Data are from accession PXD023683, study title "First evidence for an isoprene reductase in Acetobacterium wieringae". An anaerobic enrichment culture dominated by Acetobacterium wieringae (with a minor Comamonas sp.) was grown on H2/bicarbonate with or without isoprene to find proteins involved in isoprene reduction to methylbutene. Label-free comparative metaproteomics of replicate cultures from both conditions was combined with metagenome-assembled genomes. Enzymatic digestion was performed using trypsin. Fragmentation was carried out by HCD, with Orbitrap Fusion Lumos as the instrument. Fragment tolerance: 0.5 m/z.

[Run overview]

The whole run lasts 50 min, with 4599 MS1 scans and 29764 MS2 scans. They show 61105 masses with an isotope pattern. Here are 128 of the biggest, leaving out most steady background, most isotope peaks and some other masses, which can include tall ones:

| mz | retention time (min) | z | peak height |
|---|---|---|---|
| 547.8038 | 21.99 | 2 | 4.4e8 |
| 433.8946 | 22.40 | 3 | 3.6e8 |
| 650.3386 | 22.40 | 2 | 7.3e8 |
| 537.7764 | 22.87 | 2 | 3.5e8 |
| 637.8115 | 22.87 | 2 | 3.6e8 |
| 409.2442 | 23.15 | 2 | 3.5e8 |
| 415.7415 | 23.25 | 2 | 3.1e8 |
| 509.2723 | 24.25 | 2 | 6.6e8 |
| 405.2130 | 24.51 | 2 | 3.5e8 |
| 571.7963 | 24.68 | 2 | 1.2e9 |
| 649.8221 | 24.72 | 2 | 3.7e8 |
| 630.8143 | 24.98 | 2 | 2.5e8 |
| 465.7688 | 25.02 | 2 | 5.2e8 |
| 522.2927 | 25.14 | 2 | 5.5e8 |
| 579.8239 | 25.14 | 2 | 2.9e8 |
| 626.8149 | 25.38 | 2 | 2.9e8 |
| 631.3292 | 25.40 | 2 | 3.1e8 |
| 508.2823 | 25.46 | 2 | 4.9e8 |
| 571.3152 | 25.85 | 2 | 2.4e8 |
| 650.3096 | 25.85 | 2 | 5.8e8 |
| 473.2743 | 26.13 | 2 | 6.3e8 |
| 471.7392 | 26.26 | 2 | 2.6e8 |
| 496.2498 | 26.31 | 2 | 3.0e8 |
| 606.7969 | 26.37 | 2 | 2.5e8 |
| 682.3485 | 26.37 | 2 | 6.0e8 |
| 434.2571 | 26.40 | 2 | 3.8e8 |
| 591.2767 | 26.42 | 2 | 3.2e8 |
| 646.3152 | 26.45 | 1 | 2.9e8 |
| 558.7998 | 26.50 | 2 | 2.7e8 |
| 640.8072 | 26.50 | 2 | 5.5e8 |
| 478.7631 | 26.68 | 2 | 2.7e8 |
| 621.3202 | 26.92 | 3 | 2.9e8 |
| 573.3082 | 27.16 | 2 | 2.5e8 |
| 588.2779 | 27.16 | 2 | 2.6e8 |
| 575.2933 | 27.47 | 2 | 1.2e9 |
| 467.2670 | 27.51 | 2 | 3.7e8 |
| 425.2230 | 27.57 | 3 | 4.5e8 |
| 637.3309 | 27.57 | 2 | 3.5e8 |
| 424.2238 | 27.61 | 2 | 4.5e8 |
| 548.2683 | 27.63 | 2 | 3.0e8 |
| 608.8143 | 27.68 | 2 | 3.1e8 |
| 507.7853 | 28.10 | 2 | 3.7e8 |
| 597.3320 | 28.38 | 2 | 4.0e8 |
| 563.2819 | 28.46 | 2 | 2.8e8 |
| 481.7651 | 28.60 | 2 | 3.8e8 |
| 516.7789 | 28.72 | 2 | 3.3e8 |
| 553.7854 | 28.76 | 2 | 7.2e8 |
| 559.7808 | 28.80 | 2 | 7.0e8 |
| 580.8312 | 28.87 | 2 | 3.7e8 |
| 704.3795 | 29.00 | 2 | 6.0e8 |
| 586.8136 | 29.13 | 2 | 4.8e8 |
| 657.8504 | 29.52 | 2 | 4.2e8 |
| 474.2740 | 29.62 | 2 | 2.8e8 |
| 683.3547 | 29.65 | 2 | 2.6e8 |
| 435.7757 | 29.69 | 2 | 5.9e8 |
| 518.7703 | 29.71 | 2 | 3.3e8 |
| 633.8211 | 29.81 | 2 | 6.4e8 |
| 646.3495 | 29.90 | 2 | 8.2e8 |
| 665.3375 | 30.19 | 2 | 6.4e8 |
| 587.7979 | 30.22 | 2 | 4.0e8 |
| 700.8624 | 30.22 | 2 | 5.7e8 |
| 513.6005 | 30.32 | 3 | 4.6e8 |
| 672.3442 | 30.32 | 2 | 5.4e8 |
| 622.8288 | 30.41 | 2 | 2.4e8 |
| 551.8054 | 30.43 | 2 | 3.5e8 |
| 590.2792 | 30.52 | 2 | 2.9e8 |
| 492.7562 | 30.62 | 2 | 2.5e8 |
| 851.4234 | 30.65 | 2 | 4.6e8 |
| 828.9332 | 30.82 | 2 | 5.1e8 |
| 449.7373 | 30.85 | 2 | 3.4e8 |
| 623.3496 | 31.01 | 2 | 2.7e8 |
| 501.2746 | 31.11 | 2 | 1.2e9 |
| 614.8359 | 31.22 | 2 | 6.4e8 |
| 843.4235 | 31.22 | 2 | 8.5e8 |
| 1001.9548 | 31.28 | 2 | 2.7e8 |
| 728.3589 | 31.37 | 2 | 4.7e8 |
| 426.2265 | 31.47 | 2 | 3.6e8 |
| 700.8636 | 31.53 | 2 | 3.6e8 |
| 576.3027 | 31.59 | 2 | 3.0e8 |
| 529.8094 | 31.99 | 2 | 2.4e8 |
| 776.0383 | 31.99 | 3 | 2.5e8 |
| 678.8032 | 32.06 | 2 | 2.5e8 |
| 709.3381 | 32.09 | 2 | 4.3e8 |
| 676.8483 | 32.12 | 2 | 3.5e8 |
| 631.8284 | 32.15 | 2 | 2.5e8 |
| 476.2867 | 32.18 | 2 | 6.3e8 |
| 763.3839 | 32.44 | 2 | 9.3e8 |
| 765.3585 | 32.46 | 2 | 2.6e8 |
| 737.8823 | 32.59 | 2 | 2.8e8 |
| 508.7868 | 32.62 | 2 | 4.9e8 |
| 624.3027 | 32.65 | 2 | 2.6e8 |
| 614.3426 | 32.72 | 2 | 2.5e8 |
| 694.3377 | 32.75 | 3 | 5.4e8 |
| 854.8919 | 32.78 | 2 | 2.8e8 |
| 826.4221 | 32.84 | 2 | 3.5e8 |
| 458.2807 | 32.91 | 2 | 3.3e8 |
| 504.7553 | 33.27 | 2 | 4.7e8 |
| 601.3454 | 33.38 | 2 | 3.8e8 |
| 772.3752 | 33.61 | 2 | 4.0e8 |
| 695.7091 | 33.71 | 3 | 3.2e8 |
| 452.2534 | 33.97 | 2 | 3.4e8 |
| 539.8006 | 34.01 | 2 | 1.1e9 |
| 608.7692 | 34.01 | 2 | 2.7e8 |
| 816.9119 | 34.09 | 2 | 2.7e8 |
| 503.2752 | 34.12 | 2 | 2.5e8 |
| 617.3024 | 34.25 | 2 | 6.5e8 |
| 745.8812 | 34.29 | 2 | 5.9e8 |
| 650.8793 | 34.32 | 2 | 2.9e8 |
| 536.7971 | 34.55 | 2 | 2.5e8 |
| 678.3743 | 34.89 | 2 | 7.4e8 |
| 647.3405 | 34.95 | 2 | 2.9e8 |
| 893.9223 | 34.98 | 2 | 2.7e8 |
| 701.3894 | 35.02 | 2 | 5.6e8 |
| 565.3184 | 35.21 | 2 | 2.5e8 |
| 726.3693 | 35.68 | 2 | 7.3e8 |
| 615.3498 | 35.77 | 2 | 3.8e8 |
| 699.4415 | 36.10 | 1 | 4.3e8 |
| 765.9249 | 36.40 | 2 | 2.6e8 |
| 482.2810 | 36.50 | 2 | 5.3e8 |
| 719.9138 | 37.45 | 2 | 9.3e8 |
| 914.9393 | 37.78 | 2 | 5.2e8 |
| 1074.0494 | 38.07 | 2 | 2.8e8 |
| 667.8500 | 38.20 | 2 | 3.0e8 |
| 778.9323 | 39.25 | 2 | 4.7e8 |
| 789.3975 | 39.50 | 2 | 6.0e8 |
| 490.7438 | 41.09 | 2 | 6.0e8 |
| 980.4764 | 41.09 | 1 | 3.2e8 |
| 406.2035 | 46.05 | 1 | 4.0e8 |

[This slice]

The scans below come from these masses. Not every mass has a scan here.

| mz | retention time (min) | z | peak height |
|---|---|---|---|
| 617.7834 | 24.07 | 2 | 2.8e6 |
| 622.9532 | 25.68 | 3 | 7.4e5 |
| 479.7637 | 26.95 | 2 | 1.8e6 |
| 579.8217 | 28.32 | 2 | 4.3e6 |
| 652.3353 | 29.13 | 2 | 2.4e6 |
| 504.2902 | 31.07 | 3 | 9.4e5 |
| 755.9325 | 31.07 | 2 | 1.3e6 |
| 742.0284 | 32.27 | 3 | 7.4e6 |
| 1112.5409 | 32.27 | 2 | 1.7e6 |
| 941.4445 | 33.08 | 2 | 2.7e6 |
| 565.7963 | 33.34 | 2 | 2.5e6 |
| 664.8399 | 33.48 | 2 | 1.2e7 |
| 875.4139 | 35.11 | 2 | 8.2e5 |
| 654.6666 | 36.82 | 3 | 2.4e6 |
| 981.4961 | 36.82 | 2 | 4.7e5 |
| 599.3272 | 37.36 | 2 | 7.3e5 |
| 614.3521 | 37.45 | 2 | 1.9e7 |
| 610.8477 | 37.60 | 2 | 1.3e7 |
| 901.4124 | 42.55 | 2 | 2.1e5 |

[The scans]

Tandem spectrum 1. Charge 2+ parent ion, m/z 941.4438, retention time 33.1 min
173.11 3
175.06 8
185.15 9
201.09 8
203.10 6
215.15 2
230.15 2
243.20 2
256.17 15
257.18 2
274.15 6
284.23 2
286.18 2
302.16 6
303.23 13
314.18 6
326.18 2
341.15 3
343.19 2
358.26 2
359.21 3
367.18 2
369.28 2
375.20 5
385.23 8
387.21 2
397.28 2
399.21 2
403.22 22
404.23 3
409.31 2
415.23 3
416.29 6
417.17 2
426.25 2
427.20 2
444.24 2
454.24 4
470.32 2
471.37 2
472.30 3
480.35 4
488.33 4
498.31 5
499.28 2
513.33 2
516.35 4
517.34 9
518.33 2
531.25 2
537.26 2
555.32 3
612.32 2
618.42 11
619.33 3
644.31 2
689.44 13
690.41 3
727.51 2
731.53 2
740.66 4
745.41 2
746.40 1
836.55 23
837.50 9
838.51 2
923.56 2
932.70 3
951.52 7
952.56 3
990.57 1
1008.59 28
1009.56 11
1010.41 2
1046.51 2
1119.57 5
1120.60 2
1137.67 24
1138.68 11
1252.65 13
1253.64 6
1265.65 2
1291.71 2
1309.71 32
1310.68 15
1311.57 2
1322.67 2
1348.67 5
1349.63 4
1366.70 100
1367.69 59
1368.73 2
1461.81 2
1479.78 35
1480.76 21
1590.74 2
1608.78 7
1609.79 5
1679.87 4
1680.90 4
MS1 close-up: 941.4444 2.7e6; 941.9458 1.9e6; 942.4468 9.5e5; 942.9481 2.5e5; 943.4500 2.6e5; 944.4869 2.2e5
Call: TTAELGGDEGDFATTIGAR
Certainty: 99%
Ions assigned:
| m/z | ion |
|---|---|
| 1366.70 | y14 |
| 1367.69 | y14 13C |
| 1479.78 | y15 |
| 1309.71 | y13 |
| 1008.59 | y10 |
| 1137.67 | y11 |
| 836.55 | y8 |
| 403.22 | b4 |
| 1480.76 | y15 13C |
| 1310.68 | y13 13C |
| 256.17 | b3-H2O |
| 303.23 | y3 |
| 689.44 | y7 |
| 1252.65 | y12 |
| 1009.56 | y10 13C |
| 1138.68 | y11 13C |
| 618.42 | y6 |
| 185.15 | b2-H2O |
| 517.34 | y5 |
| 837.50 | y8 13C |
| 175.06 | y1 or a2 |
| 385.23 | b4-H2O |
| 951.52 | y9 |
| 416.29 | y4 |
| 1253.64 | y12 13C |
| 203.10 | b2 |
| 274.15 | b3 |
| 375.20 | a4 |
| 1348.67 | y14-H2O |
| 498.31 | b5-H2O |
| 1119.57 | y11-H2O |
| 740.66 | y15^2 |
| 516.35 | b5 |
| 488.33 | a5 |
| 952.56 | y9 13C |
| 619.33 | y6 13C |
| 690.41 | y7 13C |
| 404.23 | b4 13C |
| 555.32 | b6-H2O |
| 932.70 | precursor-H2O^2 |
| 286.18 | y3-NH3 |
| 1291.71 | y13-H2O |
| 399.21 | y4-NH3 |
| 1590.74 | y16-H2O |
| 518.33 | y5 13C |
| 612.32 | b7-H2O |
| 745.41 | b8 |
| 499.28 | b5-H2O 13C |
| 417.17 | y4 13C |
| 1046.51 | b11 |
| 990.57 | y10-H2O |

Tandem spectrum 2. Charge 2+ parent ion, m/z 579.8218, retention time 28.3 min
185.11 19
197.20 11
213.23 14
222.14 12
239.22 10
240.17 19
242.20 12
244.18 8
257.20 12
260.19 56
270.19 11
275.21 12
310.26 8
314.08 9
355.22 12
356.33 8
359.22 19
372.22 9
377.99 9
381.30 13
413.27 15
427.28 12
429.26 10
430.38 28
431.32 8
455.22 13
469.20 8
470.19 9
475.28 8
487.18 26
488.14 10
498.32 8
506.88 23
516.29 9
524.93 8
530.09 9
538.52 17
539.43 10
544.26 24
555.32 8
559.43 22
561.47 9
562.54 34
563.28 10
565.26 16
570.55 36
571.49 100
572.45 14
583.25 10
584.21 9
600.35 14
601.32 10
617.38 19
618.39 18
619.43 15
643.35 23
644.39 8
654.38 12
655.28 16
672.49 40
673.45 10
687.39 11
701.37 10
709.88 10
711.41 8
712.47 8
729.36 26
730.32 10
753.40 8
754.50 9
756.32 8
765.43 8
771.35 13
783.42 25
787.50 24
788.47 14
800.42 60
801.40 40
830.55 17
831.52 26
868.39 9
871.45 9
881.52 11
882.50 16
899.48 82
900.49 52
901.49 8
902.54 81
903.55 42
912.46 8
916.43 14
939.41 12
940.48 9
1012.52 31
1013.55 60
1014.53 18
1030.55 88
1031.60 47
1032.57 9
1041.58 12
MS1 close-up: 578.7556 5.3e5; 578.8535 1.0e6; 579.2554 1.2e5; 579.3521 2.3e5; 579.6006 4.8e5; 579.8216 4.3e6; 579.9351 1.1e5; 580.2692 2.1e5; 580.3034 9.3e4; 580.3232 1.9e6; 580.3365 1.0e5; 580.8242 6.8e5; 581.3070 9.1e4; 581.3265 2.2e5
Call: KQDDIEAVIK
Certainty: 99%
Ions assigned:
| m/z | ion |
|---|---|
| 1030.55 | y9 |
| 899.48 | b8 |
| 902.54 | y8 |
| 800.42 | b7 |
| 260.19 | y2 |
| 900.49 | b8 13C |
| 1031.60 | y9 13C |
| 903.55 | y8 13C |
| 672.49 | y6 |
| 570.55 | precursor-H2O^2 |
| 1012.52 | b9 |
| 430.38 | y4 |
| 487.18 | b4 |
| 729.36 | b6 |
| 783.42 | b7-NH3 |
| 787.50 | y7 |
| 559.43 | y5 |
| 359.22 | y3 |
| 240.17 | b2-NH3 |
| 882.50 | b8-NH3 |
| 413.27 | y4-NH3 |
| 788.47 | y7 13C |
| 600.35 | b5 |
| 257.20 | b2 |
| 355.22 | b3-NH3 |
| 242.20 | y2-H2O |
| 881.52 | b8-H2O |
| 239.22 | b2-H2O |
| 488.14 | b4 13C |
| 730.32 | b6 13C |
| 673.45 | y6 13C |
| 470.19 | b4-NH3 |
| 372.22 | b3 |
| 469.20 | b4-H2O |
| 431.32 | y4 13C |
| 711.41 | b6-H2O |

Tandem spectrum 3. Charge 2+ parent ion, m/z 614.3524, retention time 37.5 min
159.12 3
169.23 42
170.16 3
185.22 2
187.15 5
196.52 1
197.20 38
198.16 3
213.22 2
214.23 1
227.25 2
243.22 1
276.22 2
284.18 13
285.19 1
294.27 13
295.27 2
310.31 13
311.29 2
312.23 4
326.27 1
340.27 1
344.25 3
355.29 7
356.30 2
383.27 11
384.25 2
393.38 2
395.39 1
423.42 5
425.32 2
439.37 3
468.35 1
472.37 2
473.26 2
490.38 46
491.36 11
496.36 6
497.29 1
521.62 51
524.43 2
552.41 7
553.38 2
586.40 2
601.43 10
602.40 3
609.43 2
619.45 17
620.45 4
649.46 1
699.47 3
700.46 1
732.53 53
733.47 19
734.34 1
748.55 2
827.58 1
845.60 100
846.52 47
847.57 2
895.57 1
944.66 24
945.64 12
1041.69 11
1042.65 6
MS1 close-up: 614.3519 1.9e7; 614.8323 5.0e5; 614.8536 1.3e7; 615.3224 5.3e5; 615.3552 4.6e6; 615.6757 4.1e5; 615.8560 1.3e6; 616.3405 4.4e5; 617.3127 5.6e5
Call: ADPVILEPVFK
Certainty: 99%
Ions assigned:
| m/z | ion |
|---|---|
| 845.60 | y7 |
| 732.53 | y6 |
| 521.62 | y9^2 |
| 846.52 | y7 13C |
| 490.38 | y4 |
| 169.23 | b2-H2O |
| 944.66 | y8 |
| 733.47 | y6 13C |
| 619.45 | y5 |
| 284.18 | b3 |
| 310.31 | y5^2 |
| 294.27 | y2 |
| 945.64 | y8 13C |
| 1041.69 | y9 |
| 383.27 | b4 |
| 491.36 | y4 13C |
| 601.43 | y5-H2O |
| 355.29 | a4 |
| 496.36 | b5 |
| 1042.65 | y9 13C |
| 187.15 | b2 |
| 423.42 | y7^2 |
| 620.45 | y5 13C |
| 159.12 | a2 |
| 276.22 | y2-H2O |
| 472.37 | y4-H2O |
| 384.25 | b4 13C |
| 609.43 | b6 |
| 497.29 | b5 13C |

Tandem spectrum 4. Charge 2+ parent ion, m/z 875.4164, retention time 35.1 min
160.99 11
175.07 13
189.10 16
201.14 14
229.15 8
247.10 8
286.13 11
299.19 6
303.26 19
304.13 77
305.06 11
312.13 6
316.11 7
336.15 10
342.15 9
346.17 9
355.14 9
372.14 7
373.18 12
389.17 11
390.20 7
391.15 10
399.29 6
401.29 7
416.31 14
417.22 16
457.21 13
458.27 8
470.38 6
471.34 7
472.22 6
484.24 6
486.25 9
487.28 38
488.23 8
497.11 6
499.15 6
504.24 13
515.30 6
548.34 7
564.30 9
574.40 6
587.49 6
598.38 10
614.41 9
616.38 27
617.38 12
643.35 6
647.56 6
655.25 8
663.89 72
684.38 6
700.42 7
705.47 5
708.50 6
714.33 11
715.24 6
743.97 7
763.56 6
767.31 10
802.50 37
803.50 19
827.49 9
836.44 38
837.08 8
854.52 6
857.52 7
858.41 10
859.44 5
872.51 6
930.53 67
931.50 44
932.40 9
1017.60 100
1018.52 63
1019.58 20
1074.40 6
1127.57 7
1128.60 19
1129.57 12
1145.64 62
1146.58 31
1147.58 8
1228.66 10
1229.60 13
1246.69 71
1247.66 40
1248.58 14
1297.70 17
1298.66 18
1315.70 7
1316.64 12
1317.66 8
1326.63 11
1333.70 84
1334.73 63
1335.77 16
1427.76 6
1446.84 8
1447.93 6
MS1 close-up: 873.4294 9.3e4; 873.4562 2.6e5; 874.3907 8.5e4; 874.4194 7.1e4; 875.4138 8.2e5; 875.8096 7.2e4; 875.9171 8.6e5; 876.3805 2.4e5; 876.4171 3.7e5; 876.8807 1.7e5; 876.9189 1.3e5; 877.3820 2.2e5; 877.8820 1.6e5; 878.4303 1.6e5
Call: GMDLSTQSGAWEALQR
Certainty: 99%
Ions assigned:
| m/z | ion |
|---|---|
| 1017.60 | y9 |
| 1333.70 | y12 |
| 304.13 | b3 |
| 1246.69 | y11 |
| 930.53 | y8 |
| 1334.73 | y12 13C |
| 1018.52 | y9 13C |
| 1145.64 | y10 |
| 931.50 | y8 13C |
| 1247.66 | y11 13C |
| 487.28 | y4 |
| 802.50 | y6 |
| 1146.58 | y10 13C |
| 616.38 | y5 |
| 803.50 | y6 13C |
| 303.26 | y2 |
| 1128.60 | y10-NH3 |
| 189.10 | b2 |
| 417.22 | b4 |
| 416.31 | y3 |
| 1229.60 | y11-NH3 |
| 504.24 | b5 |
| 175.07 | y1 |
| 617.38 | y5 13C |
| 1316.64 | b13-H2O or y12-NH3 |
| 1129.57 | y10-NH3 13C |
| 160.99 | a2 |
| 286.13 | b3-H2O |
| 389.17 | a4 |
| 598.38 | y5-H2O |
| 1228.66 | y11-H2O |
| 486.25 | b5-H2O |
| 488.23 | y4 13C |
| 1446.84 | y13 |
| 1127.57 | y10-H2O |
| 1315.70 | y12-H2O |
| 470.38 | y4-NH3 |
| 1447.93 | y13 13C |
| 705.47 | a7 |

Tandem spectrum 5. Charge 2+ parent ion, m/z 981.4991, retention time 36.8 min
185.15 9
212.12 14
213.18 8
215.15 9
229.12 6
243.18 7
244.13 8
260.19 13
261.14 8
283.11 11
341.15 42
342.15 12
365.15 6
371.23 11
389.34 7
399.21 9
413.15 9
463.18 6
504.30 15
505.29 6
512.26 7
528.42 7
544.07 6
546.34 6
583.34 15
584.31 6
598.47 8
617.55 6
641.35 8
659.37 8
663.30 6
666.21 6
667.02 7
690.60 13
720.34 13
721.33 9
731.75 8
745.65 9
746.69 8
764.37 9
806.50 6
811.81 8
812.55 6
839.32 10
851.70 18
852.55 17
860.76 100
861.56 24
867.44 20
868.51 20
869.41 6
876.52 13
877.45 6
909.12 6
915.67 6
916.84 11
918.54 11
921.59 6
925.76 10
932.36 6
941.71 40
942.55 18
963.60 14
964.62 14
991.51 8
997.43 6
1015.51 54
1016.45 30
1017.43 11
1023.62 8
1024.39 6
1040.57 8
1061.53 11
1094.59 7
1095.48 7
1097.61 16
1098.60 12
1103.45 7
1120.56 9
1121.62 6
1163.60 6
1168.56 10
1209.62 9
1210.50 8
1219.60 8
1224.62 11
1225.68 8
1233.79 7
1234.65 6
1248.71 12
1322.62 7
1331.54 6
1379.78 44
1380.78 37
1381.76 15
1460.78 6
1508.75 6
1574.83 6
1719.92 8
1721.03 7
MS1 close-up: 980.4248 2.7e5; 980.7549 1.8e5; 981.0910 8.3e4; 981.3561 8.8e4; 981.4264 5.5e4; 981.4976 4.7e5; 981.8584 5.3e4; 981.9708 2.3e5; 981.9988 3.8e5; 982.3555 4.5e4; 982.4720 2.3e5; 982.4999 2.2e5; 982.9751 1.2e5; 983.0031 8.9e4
Call: LEPNEPGKGFEFLDEIK
Certainty: 99%
Ions assigned:
| m/z | ion |
|---|---|
| 860.76 | y15^2 |
| 1379.78 | y12 |
| 1380.78 | y12 13C |
| 1097.61 | y9 |
| 583.34 | b5 |
| 504.30 | y4 |
| 876.52 | y7-NH3 |
| 690.60 | y12^2 |
| 720.34 | b7-NH3 |
| 260.19 | y2 |
| 1098.60 | y9 13C |
| 371.23 | y3-H2O |
| 764.37 | y6 |
| 215.15 | a2 |
| 1225.68 | y10 |
| 1023.62 | y8-NH3 |
| 1719.92 | y15 |
| 1040.57 | y8 |
| 389.34 | y3 |
| 1721.03 | y15 13C |
| 584.31 | b5 13C |
| 877.45 | y7-NH3 13C |
| 1508.75 | y13 |
| 505.29 | y4 13C |
| 663.30 | b6-NH3 |

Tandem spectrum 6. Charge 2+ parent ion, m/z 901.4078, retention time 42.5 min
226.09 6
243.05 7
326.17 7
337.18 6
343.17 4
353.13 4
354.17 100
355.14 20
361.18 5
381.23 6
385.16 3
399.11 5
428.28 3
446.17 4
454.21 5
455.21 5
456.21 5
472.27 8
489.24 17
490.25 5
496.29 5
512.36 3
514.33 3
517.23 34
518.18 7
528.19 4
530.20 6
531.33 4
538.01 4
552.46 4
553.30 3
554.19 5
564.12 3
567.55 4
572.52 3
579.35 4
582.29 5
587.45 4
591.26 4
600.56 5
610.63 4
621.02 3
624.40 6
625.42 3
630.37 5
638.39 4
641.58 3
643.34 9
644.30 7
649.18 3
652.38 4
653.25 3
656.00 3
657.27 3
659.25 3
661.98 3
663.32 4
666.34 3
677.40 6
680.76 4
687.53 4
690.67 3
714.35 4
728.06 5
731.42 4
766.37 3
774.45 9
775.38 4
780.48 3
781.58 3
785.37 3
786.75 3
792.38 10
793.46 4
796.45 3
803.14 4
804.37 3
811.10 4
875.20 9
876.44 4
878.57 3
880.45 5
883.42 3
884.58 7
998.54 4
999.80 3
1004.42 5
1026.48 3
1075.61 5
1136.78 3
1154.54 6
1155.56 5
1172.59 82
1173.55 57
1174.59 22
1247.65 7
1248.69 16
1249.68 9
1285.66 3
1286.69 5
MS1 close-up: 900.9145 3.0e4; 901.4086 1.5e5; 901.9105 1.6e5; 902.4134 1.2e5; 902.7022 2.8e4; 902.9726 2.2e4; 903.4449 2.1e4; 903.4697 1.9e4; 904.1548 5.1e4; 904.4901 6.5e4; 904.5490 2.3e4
Call: (pyro)-QNQYIPAETMFDSFK
Certainty: 99%
Ions assigned:
| m/z | ion |
|---|---|
| 354.17 | b3 |
| 1172.59 | y10 |
| 1173.55 | y10 13C |
| 517.23 | b4 |
| 355.14 | b3 13C |
| 489.24 | a4 |
| 774.45 | y6 |
| 643.34 | y5 |
| 518.18 | b4 13C |
| 326.17 | a3 |
| 337.18 | b3-NH3 |
| 1154.54 | y10-H2O |
| 381.23 | y3 |
| 226.09 | b2 |
| 496.29 | y4 |
| 1004.42 | y8 |
| 630.37 | b5 |
| 775.38 | y6 13C |
| 1285.66 | y11 |

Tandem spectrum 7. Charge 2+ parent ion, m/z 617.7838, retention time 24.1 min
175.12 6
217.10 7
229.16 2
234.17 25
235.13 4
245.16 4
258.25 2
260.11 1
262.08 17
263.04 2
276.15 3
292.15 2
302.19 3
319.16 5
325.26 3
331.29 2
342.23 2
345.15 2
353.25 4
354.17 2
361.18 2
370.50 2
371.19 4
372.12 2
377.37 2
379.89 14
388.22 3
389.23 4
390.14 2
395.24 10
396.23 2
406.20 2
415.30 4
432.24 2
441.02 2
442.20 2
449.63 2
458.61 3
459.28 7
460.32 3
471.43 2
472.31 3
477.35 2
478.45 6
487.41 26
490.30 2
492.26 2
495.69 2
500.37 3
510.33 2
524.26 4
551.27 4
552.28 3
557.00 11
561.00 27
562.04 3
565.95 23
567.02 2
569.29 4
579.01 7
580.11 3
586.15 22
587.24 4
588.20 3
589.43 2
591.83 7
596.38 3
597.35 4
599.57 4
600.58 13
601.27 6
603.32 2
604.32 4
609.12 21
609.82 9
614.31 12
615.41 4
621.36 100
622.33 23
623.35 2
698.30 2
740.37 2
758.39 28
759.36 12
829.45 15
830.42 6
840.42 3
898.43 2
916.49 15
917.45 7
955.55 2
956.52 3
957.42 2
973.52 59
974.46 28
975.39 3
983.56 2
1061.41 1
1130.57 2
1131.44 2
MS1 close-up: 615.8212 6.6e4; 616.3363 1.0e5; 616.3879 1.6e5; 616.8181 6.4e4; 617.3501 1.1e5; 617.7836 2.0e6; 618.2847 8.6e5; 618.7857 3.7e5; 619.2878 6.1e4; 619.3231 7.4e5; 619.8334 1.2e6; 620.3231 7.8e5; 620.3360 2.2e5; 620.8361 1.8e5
Call: NFGSAHPEGYR
Certainty: 99%
Ions assigned:
| m/z | ion |
|---|---|
| 621.36 | y5 |
| 973.52 | y9 |
| 974.46 | y9 13C |
| 758.39 | y6 |
| 561.00 | y10^2 |
| 487.41 | y9^2 |
| 234.17 | a2 |
| 622.33 | y5 13C |
| 609.12 | precursor-H2O^2 |
| 262.08 | b2 |
| 916.49 | y8 |
| 829.45 | y7 |
| 379.89 | y6^2 |
| 759.36 | y6 13C |
| 614.31 | b6 |
| 395.24 | y3 |
| 459.28 | b5-H2O |
| 917.45 | y8 13C |
| 175.12 | y1 |
| 830.42 | y7 13C |
| 319.16 | b3 |
| 597.35 | b6-NH3 |
| 604.32 | y5-NH3 |
| 245.16 | b2-NH3 |
| 615.41 | b6 13C |
| 389.23 | b4-NH3 |
| 524.26 | y4 |
| 956.52 | y9-NH3 |
| 302.19 | b3-NH3 |
| 840.42 | b8 |
| 596.38 | b6-H2O |
| 388.22 | b4-H2O |
| 603.32 | y5-H2O |
| 477.35 | b5 |
| 406.20 | b4 |
| 957.42 | y9-NH3 13C |
| 898.43 | y8-H2O |
| 396.23 | y3 13C |

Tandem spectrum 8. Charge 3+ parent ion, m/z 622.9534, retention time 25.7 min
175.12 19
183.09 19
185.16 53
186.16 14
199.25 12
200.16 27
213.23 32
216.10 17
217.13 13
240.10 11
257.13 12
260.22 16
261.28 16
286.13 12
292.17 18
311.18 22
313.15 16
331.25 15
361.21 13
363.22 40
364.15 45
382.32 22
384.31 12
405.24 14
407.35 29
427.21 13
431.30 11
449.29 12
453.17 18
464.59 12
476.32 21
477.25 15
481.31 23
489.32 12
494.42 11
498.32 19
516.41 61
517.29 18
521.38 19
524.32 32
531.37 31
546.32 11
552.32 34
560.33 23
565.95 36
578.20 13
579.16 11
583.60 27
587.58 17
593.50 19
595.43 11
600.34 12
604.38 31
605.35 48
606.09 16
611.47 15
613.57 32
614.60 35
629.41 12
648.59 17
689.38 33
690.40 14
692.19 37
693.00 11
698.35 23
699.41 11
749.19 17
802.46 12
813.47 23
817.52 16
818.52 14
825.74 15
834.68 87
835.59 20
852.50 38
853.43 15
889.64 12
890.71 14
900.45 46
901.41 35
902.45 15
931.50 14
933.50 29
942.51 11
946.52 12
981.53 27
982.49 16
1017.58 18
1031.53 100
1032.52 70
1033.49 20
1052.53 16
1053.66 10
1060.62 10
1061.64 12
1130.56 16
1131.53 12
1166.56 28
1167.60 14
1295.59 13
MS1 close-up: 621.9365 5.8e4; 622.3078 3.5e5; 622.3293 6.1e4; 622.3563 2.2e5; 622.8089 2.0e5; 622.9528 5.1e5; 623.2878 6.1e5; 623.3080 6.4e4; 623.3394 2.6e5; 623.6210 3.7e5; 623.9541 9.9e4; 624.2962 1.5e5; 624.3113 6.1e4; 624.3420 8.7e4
Call: AQGDLSENAEYEAAKDR
Certainty: 99%
Ions assigned:
| m/z | ion |
|---|---|
| 834.68 | y15^2 |
| 852.50 | y7 |
| 692.19 | y12^2 |
| 689.38 | y6 |
| 1166.56 | y10 |
| 200.16 | b2 |
| 981.53 | y8 |
| 560.33 | y5 |
| 183.09 | b2-NH3 |
| 175.12 | y1 |
| 648.59 | y11^2 |
| 982.49 | y8 13C |
| 1052.53 | y9 |
| 853.43 | y7 13C |
| 690.40 | y6 13C |
| 1167.60 | y10 13C |
| 1295.59 | y11 |
| 489.32 | y4 |
| 257.13 | b3 |
| 240.10 | b3-NH3 |
| 1053.66 | y9 13C |

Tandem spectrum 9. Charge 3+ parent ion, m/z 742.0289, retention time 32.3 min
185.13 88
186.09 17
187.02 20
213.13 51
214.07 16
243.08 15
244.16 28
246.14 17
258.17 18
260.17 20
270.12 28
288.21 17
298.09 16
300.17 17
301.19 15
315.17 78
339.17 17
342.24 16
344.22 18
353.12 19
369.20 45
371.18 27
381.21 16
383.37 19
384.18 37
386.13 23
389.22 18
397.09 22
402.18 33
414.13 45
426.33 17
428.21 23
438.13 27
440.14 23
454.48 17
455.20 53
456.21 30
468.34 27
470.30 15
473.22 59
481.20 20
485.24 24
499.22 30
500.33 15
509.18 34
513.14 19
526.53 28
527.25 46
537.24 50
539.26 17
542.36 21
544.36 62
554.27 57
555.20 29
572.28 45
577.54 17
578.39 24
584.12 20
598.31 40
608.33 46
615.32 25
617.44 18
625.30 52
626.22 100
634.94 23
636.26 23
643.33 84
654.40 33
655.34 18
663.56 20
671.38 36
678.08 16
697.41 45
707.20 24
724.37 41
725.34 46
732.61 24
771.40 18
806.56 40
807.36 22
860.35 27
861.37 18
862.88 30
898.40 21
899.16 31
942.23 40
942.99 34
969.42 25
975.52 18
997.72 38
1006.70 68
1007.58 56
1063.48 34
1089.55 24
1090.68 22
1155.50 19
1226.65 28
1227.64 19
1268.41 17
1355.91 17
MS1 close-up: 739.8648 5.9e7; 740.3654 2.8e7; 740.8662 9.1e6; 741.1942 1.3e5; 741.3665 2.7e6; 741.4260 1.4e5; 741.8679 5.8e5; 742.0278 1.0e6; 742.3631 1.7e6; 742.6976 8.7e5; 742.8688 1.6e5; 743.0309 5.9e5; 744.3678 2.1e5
Call: VLESAIANAEHNDGADIDELK
Certainty: 99%
Ions assigned:
| m/z | ion |
|---|---|
| 185.13 | a2 |
| 1006.70 | y19^2 |
| 625.30 | b12^2 |
| 213.13 | b2 |
| 806.56 | y15^2 |
| 942.23 | y18^2 |
| 671.38 | y19^3 |
| 1063.48 | y20^2 |
| 402.18 | y7^2 |
| 862.88 | y16^2 |
| 1226.65 | y11 |
| 371.18 | y3-H2O |
| 860.35 | y8 |
| 1089.55 | y10 |
| 898.40 | y17^2 |
| 260.17 | y2 |
| 1227.64 | y11 13C |
| 861.37 | y8 13C |
| 389.22 | y3 |
| 975.52 | y9 |
| 617.44 | y5 |
| 342.24 | b3 |

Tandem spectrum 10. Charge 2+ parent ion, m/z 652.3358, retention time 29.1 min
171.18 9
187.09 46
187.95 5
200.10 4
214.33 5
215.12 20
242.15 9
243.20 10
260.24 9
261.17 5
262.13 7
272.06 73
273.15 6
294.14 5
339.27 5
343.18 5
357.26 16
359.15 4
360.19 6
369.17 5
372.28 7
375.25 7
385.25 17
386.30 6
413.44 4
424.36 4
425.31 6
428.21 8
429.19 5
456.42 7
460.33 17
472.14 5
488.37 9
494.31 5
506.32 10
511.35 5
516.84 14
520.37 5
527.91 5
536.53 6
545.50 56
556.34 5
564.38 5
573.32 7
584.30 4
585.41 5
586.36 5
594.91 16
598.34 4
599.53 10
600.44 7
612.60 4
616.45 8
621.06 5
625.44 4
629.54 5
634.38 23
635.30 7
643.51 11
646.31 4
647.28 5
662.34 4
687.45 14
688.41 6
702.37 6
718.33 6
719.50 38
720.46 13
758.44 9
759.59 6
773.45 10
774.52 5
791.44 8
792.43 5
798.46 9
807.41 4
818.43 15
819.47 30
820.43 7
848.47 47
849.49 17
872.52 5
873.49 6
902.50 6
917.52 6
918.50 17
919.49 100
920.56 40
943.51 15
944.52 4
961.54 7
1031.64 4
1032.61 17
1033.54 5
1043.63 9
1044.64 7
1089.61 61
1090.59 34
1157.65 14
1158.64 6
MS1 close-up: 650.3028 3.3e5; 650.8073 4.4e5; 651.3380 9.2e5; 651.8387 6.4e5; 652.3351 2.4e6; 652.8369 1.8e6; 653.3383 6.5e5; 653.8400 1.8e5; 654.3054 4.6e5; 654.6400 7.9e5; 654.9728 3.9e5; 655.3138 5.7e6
Call: DVGLAEGRPFDK
Certainty: 99%
Ions assigned:
| m/z | ion |
|---|---|
| 919.49 | y8 |
| 272.06 | b3 |
| 1089.61 | y10 |
| 545.50 | y10^2 |
| 848.47 | y7 |
| 187.09 | a2 |
| 920.56 | y8 13C |
| 719.50 | y6 |
| 1090.59 | y10 13C |
| 215.12 | b2 |
| 1032.61 | y9 |
| 849.49 | y7 13C |
| 460.33 | y8^2 |
| 385.25 | b4 |
| 357.26 | a4 |
| 594.91 | y11^2 |
| 516.84 | y9^2 |
| 1157.65 | b11 |
| 720.46 | y6 13C |
| 643.51 | precursor-H2O^2 |
| 506.32 | y4 |
| 798.46 | b8 |
| 488.37 | y4-H2O |
| 428.21 | a5 |
| 456.42 | b5 |
| 262.13 | y2 |
| 360.19 | y6^2 |
| 702.37 | y6-NH3 |
| 386.30 | b4 13C |
| 1158.64 | b11 13C |
| 902.50 | y8-NH3 |
| 1033.54 | y9 13C |
| 585.41 | b6 |
| 662.34 | y5 |

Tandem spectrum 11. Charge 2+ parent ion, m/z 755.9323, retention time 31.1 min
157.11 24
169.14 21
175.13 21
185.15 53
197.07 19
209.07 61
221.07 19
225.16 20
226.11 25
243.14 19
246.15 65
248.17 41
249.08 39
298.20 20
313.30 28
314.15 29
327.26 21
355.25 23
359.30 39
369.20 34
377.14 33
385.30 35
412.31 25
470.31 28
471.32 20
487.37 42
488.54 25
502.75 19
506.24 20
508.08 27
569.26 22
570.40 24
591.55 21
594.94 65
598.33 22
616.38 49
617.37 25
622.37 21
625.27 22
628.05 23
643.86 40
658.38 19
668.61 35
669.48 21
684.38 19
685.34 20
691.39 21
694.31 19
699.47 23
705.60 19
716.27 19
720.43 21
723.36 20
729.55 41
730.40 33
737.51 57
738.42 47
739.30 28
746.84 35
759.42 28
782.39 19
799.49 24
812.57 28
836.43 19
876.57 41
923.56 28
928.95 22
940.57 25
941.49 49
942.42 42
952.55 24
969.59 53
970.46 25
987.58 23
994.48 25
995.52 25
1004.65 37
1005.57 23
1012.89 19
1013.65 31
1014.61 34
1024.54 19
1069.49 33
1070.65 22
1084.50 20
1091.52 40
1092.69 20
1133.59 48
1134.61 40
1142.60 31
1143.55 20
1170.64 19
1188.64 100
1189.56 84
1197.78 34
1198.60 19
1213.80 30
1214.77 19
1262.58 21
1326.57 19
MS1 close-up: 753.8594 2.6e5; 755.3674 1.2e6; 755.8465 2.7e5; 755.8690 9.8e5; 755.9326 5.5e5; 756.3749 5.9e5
Call: LAIAETIDNGKPLR
Certainty: 99%
Ions assigned:
| m/z | ion |
|---|---|
| 185.15 | b2 |
| 941.49 | b9 |
| 385.30 | y3 |
| 746.84 | precursor-H2O^2 |
| 369.20 | b4 |
| 1142.60 | y10 |
| 1013.65 | y9 |
| 1213.80 | y11 |
| 923.56 | b9-H2O |
| 470.31 | a5 |
| 570.40 | y5 |
| 157.11 | a2 or y1-H2O |
| 799.49 | y7 |
| 699.47 | y13^2 |
| 175.13 | y1 |
| 1143.55 | y10 13C |
| 298.20 | b3 |
| 1214.77 | y11 13C |
| 684.38 | y6 |
| 1326.57 | y12 |
| 782.39 | y7-NH3 |

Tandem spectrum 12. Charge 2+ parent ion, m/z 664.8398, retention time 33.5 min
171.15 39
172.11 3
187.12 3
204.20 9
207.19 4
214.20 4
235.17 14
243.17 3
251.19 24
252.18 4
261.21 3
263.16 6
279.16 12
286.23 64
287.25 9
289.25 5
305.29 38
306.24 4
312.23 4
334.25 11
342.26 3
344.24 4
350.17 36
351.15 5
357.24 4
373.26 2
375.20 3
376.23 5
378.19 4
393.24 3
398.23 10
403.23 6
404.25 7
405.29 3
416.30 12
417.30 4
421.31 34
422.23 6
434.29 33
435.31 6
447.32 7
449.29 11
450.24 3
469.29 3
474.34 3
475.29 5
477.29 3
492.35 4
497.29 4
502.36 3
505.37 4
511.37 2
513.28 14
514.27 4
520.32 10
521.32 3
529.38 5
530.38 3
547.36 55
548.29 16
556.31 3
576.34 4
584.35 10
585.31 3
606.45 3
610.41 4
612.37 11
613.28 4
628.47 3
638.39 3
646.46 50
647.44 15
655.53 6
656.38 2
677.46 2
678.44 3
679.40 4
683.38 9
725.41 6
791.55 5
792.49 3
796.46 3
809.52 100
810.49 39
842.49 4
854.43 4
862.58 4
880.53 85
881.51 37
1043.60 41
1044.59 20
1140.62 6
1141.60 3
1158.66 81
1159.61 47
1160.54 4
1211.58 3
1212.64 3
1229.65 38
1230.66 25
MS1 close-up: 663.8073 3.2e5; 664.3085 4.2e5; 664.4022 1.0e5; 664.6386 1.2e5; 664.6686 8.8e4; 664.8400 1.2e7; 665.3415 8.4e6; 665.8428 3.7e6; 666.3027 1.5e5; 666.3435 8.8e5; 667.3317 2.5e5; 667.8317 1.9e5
Call: VADYAYVLETGK
Certainty: 99%
Ions assigned:
| m/z | ion |
|---|---|
| 809.52 | y7 |
| 880.53 | y8 |
| 1158.66 | y10 |
| 286.23 | b3 |
| 547.36 | y5 |
| 646.46 | y6 |
| 1159.61 | y10 13C |
| 1043.60 | y9 |
| 810.49 | y7 13C |
| 171.15 | b2 |
| 305.29 | y3 |
| 1229.65 | y11 |
| 881.51 | y8 13C |
| 421.31 | a4 |
| 434.29 | y4 |
| 1230.66 | y11 13C |
| 1044.59 | y9 13C |
| 548.29 | y5 13C |
| 647.44 | y6 13C |
| 513.28 | y9-H2O^2 |
| 416.30 | y4-H2O |
| 449.29 | b4 |
| 520.32 | b5 |
| 683.38 | b6 |
| 204.20 | y2 |
| 435.31 | y4 13C |
| 1140.62 | y10-H2O |
| 791.55 | y7-H2O |
| 529.38 | y5-H2O |
| 862.58 | y8-H2O |
| 492.35 | a5 |
| 450.24 | b4 13C |
| 1211.58 | y11-H2O |
| 521.32 | b5 13C |
| 187.12 | y2-NH3 |
| 502.36 | b5-H2O |
| 628.47 | y6-H2O |

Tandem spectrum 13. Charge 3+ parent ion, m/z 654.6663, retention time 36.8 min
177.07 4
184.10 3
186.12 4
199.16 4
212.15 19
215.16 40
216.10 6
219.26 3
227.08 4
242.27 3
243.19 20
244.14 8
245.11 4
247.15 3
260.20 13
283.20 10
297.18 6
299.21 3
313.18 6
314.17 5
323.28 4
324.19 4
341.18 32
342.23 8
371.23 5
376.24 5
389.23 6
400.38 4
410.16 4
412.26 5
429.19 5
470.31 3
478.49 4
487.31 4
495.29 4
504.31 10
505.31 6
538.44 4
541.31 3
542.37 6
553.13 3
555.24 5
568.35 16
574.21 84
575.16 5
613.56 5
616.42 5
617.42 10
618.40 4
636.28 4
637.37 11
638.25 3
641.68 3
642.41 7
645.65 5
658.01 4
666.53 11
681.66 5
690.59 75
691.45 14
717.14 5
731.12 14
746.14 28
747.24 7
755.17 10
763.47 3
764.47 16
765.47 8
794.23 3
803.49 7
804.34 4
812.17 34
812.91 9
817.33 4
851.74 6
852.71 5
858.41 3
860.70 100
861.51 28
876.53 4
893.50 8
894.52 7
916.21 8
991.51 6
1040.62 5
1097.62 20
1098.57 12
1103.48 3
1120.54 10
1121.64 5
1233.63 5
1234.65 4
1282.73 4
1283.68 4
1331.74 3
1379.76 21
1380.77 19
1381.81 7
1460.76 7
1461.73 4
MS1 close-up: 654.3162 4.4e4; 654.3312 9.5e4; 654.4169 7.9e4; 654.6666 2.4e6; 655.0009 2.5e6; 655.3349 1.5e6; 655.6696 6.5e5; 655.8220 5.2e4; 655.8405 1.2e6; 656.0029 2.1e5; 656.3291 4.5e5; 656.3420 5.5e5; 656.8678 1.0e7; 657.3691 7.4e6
The same neutral mass as scan 5, in a different charge state and at about the same time. Shared peaks include that scan's y3, y4, y6, y8, y9, y12, y12^2 and y15^2.
Call: LEPNEPGKGFEFLDEIK
Certainty: 99%
Ions assigned:
| m/z | ion |
|---|---|
| 860.70 | y15^2 |
| 574.21 | y15^3 |
| 690.59 | y12^2 |
| 215.16 | a2 |
| 812.17 | y14^2 |
| 746.14 | y13-H2O^2 |
| 1379.76 | y12 |
| 1097.62 | y9 |
| 243.19 | b2 |
| 1380.77 | y12 13C |
| 764.47 | y6 |
| 260.20 | y2 |
| 1098.57 | y9 13C |
| 755.17 | y13^2 |
| 617.42 | y5 |
| 504.31 | y4 |
| 893.50 | y7 |
| 765.47 | y6 13C |
| 389.23 | y3 |
| 371.23 | y3-H2O |
| 1040.62 | y8 |
| 613.56 | y10^2 |
| 876.53 | y7-NH3 |
| 618.40 | y5 13C |
| 487.31 | y4-NH3 |
| 1282.73 | y11 |
| 242.27 | y2-H2O |

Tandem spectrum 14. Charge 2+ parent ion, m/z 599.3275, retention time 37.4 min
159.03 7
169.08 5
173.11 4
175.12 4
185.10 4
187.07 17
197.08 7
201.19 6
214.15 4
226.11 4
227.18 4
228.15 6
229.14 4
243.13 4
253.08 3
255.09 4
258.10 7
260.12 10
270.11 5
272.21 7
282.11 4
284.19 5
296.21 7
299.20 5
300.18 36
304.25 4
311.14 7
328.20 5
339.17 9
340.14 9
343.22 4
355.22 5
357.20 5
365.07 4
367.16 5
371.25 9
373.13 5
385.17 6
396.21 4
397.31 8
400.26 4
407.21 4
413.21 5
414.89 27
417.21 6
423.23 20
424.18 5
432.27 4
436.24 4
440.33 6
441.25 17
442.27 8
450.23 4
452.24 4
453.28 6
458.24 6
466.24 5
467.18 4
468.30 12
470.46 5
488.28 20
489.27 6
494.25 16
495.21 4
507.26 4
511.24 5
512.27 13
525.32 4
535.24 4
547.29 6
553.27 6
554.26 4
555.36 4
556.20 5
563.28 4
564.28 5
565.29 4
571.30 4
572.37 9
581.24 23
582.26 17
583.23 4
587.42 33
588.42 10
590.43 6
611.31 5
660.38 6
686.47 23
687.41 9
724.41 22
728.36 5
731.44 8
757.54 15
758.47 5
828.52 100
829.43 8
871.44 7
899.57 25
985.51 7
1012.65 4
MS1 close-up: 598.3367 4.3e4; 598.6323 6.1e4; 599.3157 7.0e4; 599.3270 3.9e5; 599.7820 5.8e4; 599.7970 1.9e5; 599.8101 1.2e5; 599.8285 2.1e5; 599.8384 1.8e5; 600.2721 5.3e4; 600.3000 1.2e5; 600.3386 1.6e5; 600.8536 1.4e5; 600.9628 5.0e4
Call: (pyro)-QIDTAVVAIER
Certainty: 99%
Ions assigned:
| m/z | ion |
|---|---|
| 587.42 | y5 |
| 686.47 | y6 |
| 488.28 | y4 |
| 423.23 | b4-H2O |
| 441.25 | b4 |
| 494.25 | b5-H2O |
| 757.54 | y7 |
| 512.27 | b5 |
| 588.42 | y5 13C |
| 687.41 | y6 13C |
| 197.08 | a2 |
| 417.21 | y3 |
| 489.27 | y4 13C |
| 758.47 | y7 13C |
| 413.21 | a4 |
| 611.31 | b6 |
| 304.25 | y2 |
| 175.12 | y1 |
| 400.26 | y3-NH3 |

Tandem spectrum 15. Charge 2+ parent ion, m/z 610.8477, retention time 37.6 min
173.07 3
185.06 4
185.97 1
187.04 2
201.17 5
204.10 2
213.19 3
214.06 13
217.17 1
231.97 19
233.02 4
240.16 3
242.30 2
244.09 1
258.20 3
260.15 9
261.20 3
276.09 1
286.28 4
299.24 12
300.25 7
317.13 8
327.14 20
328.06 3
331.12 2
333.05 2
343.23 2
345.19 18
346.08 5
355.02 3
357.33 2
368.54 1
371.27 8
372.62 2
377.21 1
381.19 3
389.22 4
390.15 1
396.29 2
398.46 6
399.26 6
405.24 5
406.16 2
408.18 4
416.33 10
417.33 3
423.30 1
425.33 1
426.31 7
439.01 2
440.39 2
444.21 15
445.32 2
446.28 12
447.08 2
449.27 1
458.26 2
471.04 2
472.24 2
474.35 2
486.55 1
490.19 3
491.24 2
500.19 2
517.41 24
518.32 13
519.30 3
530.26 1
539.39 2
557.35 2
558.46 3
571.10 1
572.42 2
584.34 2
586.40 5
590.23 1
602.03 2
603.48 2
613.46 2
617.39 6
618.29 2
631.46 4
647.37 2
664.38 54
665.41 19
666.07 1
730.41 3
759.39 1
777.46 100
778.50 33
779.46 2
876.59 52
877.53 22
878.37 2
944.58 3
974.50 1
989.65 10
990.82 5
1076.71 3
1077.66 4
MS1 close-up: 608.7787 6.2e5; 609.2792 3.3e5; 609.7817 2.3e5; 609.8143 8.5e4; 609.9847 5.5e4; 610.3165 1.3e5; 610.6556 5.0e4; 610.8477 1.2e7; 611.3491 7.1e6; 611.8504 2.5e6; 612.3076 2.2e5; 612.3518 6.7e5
Call: SGSLVIFAGELK
Certainty: 99%
Ions assigned:
| m/z | ion |
|---|---|
| 777.46 | y7 |
| 664.38 | y6 |
| 876.59 | y8 |
| 778.50 | y7 13C |
| 517.41 | y5 |
| 877.53 | y8 13C |
| 327.14 | b4-H2O |
| 231.97 | b3 |
| 665.41 | y6 13C |
| 345.19 | b4 |
| 444.21 | b5 |
| 214.06 | b3-H2O |
| 446.28 | y4 |
| 416.33 | a5 |
| 989.65 | y9 |
| 260.15 | y2 |
| 317.13 | a4 |
| 371.27 | y3-H2O |
| 426.31 | b5-H2O |
| 990.82 | y9 13C |
| 389.22 | y3 |
| 1076.71 | y10 |
| 557.35 | b6 |
| 242.30 | y2-H2O |
| 445.32 | b5 13C |
| 390.15 | y3 13C |

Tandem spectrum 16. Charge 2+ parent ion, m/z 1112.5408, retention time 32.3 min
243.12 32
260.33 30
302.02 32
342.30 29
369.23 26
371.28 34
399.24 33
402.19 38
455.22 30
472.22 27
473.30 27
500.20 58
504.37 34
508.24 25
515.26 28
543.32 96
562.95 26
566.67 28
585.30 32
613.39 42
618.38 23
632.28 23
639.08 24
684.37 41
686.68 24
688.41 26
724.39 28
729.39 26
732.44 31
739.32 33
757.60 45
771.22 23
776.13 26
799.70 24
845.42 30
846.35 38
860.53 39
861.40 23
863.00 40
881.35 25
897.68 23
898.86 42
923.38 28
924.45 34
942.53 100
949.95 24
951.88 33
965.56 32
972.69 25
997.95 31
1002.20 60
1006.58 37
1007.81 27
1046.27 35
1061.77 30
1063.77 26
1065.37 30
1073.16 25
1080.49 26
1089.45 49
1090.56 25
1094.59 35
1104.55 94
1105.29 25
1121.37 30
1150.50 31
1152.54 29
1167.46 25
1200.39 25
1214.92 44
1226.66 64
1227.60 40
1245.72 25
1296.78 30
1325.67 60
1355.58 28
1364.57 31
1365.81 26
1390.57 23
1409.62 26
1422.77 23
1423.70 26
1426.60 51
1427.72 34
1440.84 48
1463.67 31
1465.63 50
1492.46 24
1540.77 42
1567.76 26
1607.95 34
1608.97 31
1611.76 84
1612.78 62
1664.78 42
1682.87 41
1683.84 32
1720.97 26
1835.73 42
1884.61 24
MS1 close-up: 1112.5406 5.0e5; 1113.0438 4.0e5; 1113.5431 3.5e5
The same neutral mass as scan 9, at another charge and at about the same time. Recurring here: that scan's b3, y2, y8, y10, y11, y16^2 and y19^2.
Call: VLESAIANAEHNDGADIDELK
Certainty: 99%
Ions assigned:
| m/z | ion |
|---|---|
| 1611.76 | y15 |
| 1226.66 | y11 |
| 1612.78 | y15 13C |
| 500.20 | b5 |
| 1426.60 | y13 |
| 1089.45 | y10 |
| 1540.77 | y14 |
| 1835.73 | b18 |
| 613.39 | b6 |
| 684.37 | b7 |
| 1227.60 | y11 13C |
| 863.00 | y16^2 |
| 860.53 | y8 |
| 1006.58 | y19^2 |
| 1427.72 | y13 13C |
| 504.37 | y4 |
| 1364.57 | b13 |
| 732.44 | y6 |
| 260.33 | y2 |
| 342.30 | b3 |
| 1355.58 | y12 |
| 472.22 | a5 |
| 1720.97 | b17 |
| 1409.62 | y13-NH3 |
| 1090.56 | y10 13C |
| 1492.46 | b15 |
| 861.40 | y8 13C |
| 771.22 | y14^2 |

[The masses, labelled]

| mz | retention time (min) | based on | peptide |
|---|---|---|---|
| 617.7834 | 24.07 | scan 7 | NFGSAHPEGYR |
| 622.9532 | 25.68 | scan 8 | AQGDLSENAEYEAAKDR |
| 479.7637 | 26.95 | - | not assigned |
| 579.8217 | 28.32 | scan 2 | KQDDIEAVIK |
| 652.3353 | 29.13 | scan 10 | DVGLAEGRPFDK |
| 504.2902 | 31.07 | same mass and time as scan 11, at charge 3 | LAIAETIDNGKPLR |
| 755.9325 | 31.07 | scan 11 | LAIAETIDNGKPLR |
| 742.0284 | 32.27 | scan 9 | VLESAIANAEHNDGADIDELK |
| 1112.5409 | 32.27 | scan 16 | VLESAIANAEHNDGADIDELK |
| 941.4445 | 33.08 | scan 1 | TTAELGGDEGDFATTIGAR |
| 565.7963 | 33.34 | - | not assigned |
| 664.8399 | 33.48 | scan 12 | VADYAYVLETGK |
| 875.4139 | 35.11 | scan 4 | GMDLSTQSGAWEALQR |
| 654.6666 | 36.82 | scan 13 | LEPNEPGKGFEFLDEIK |
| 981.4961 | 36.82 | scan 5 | LEPNEPGKGFEFLDEIK |
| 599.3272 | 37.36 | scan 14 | (pyro)-QIDTAVVAIER |
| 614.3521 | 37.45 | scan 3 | ADPVILEPVFK |
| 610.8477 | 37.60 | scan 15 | SGSLVIFAGELK |
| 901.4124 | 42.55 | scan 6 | (pyro)-QNQYIPAETMFDSFK |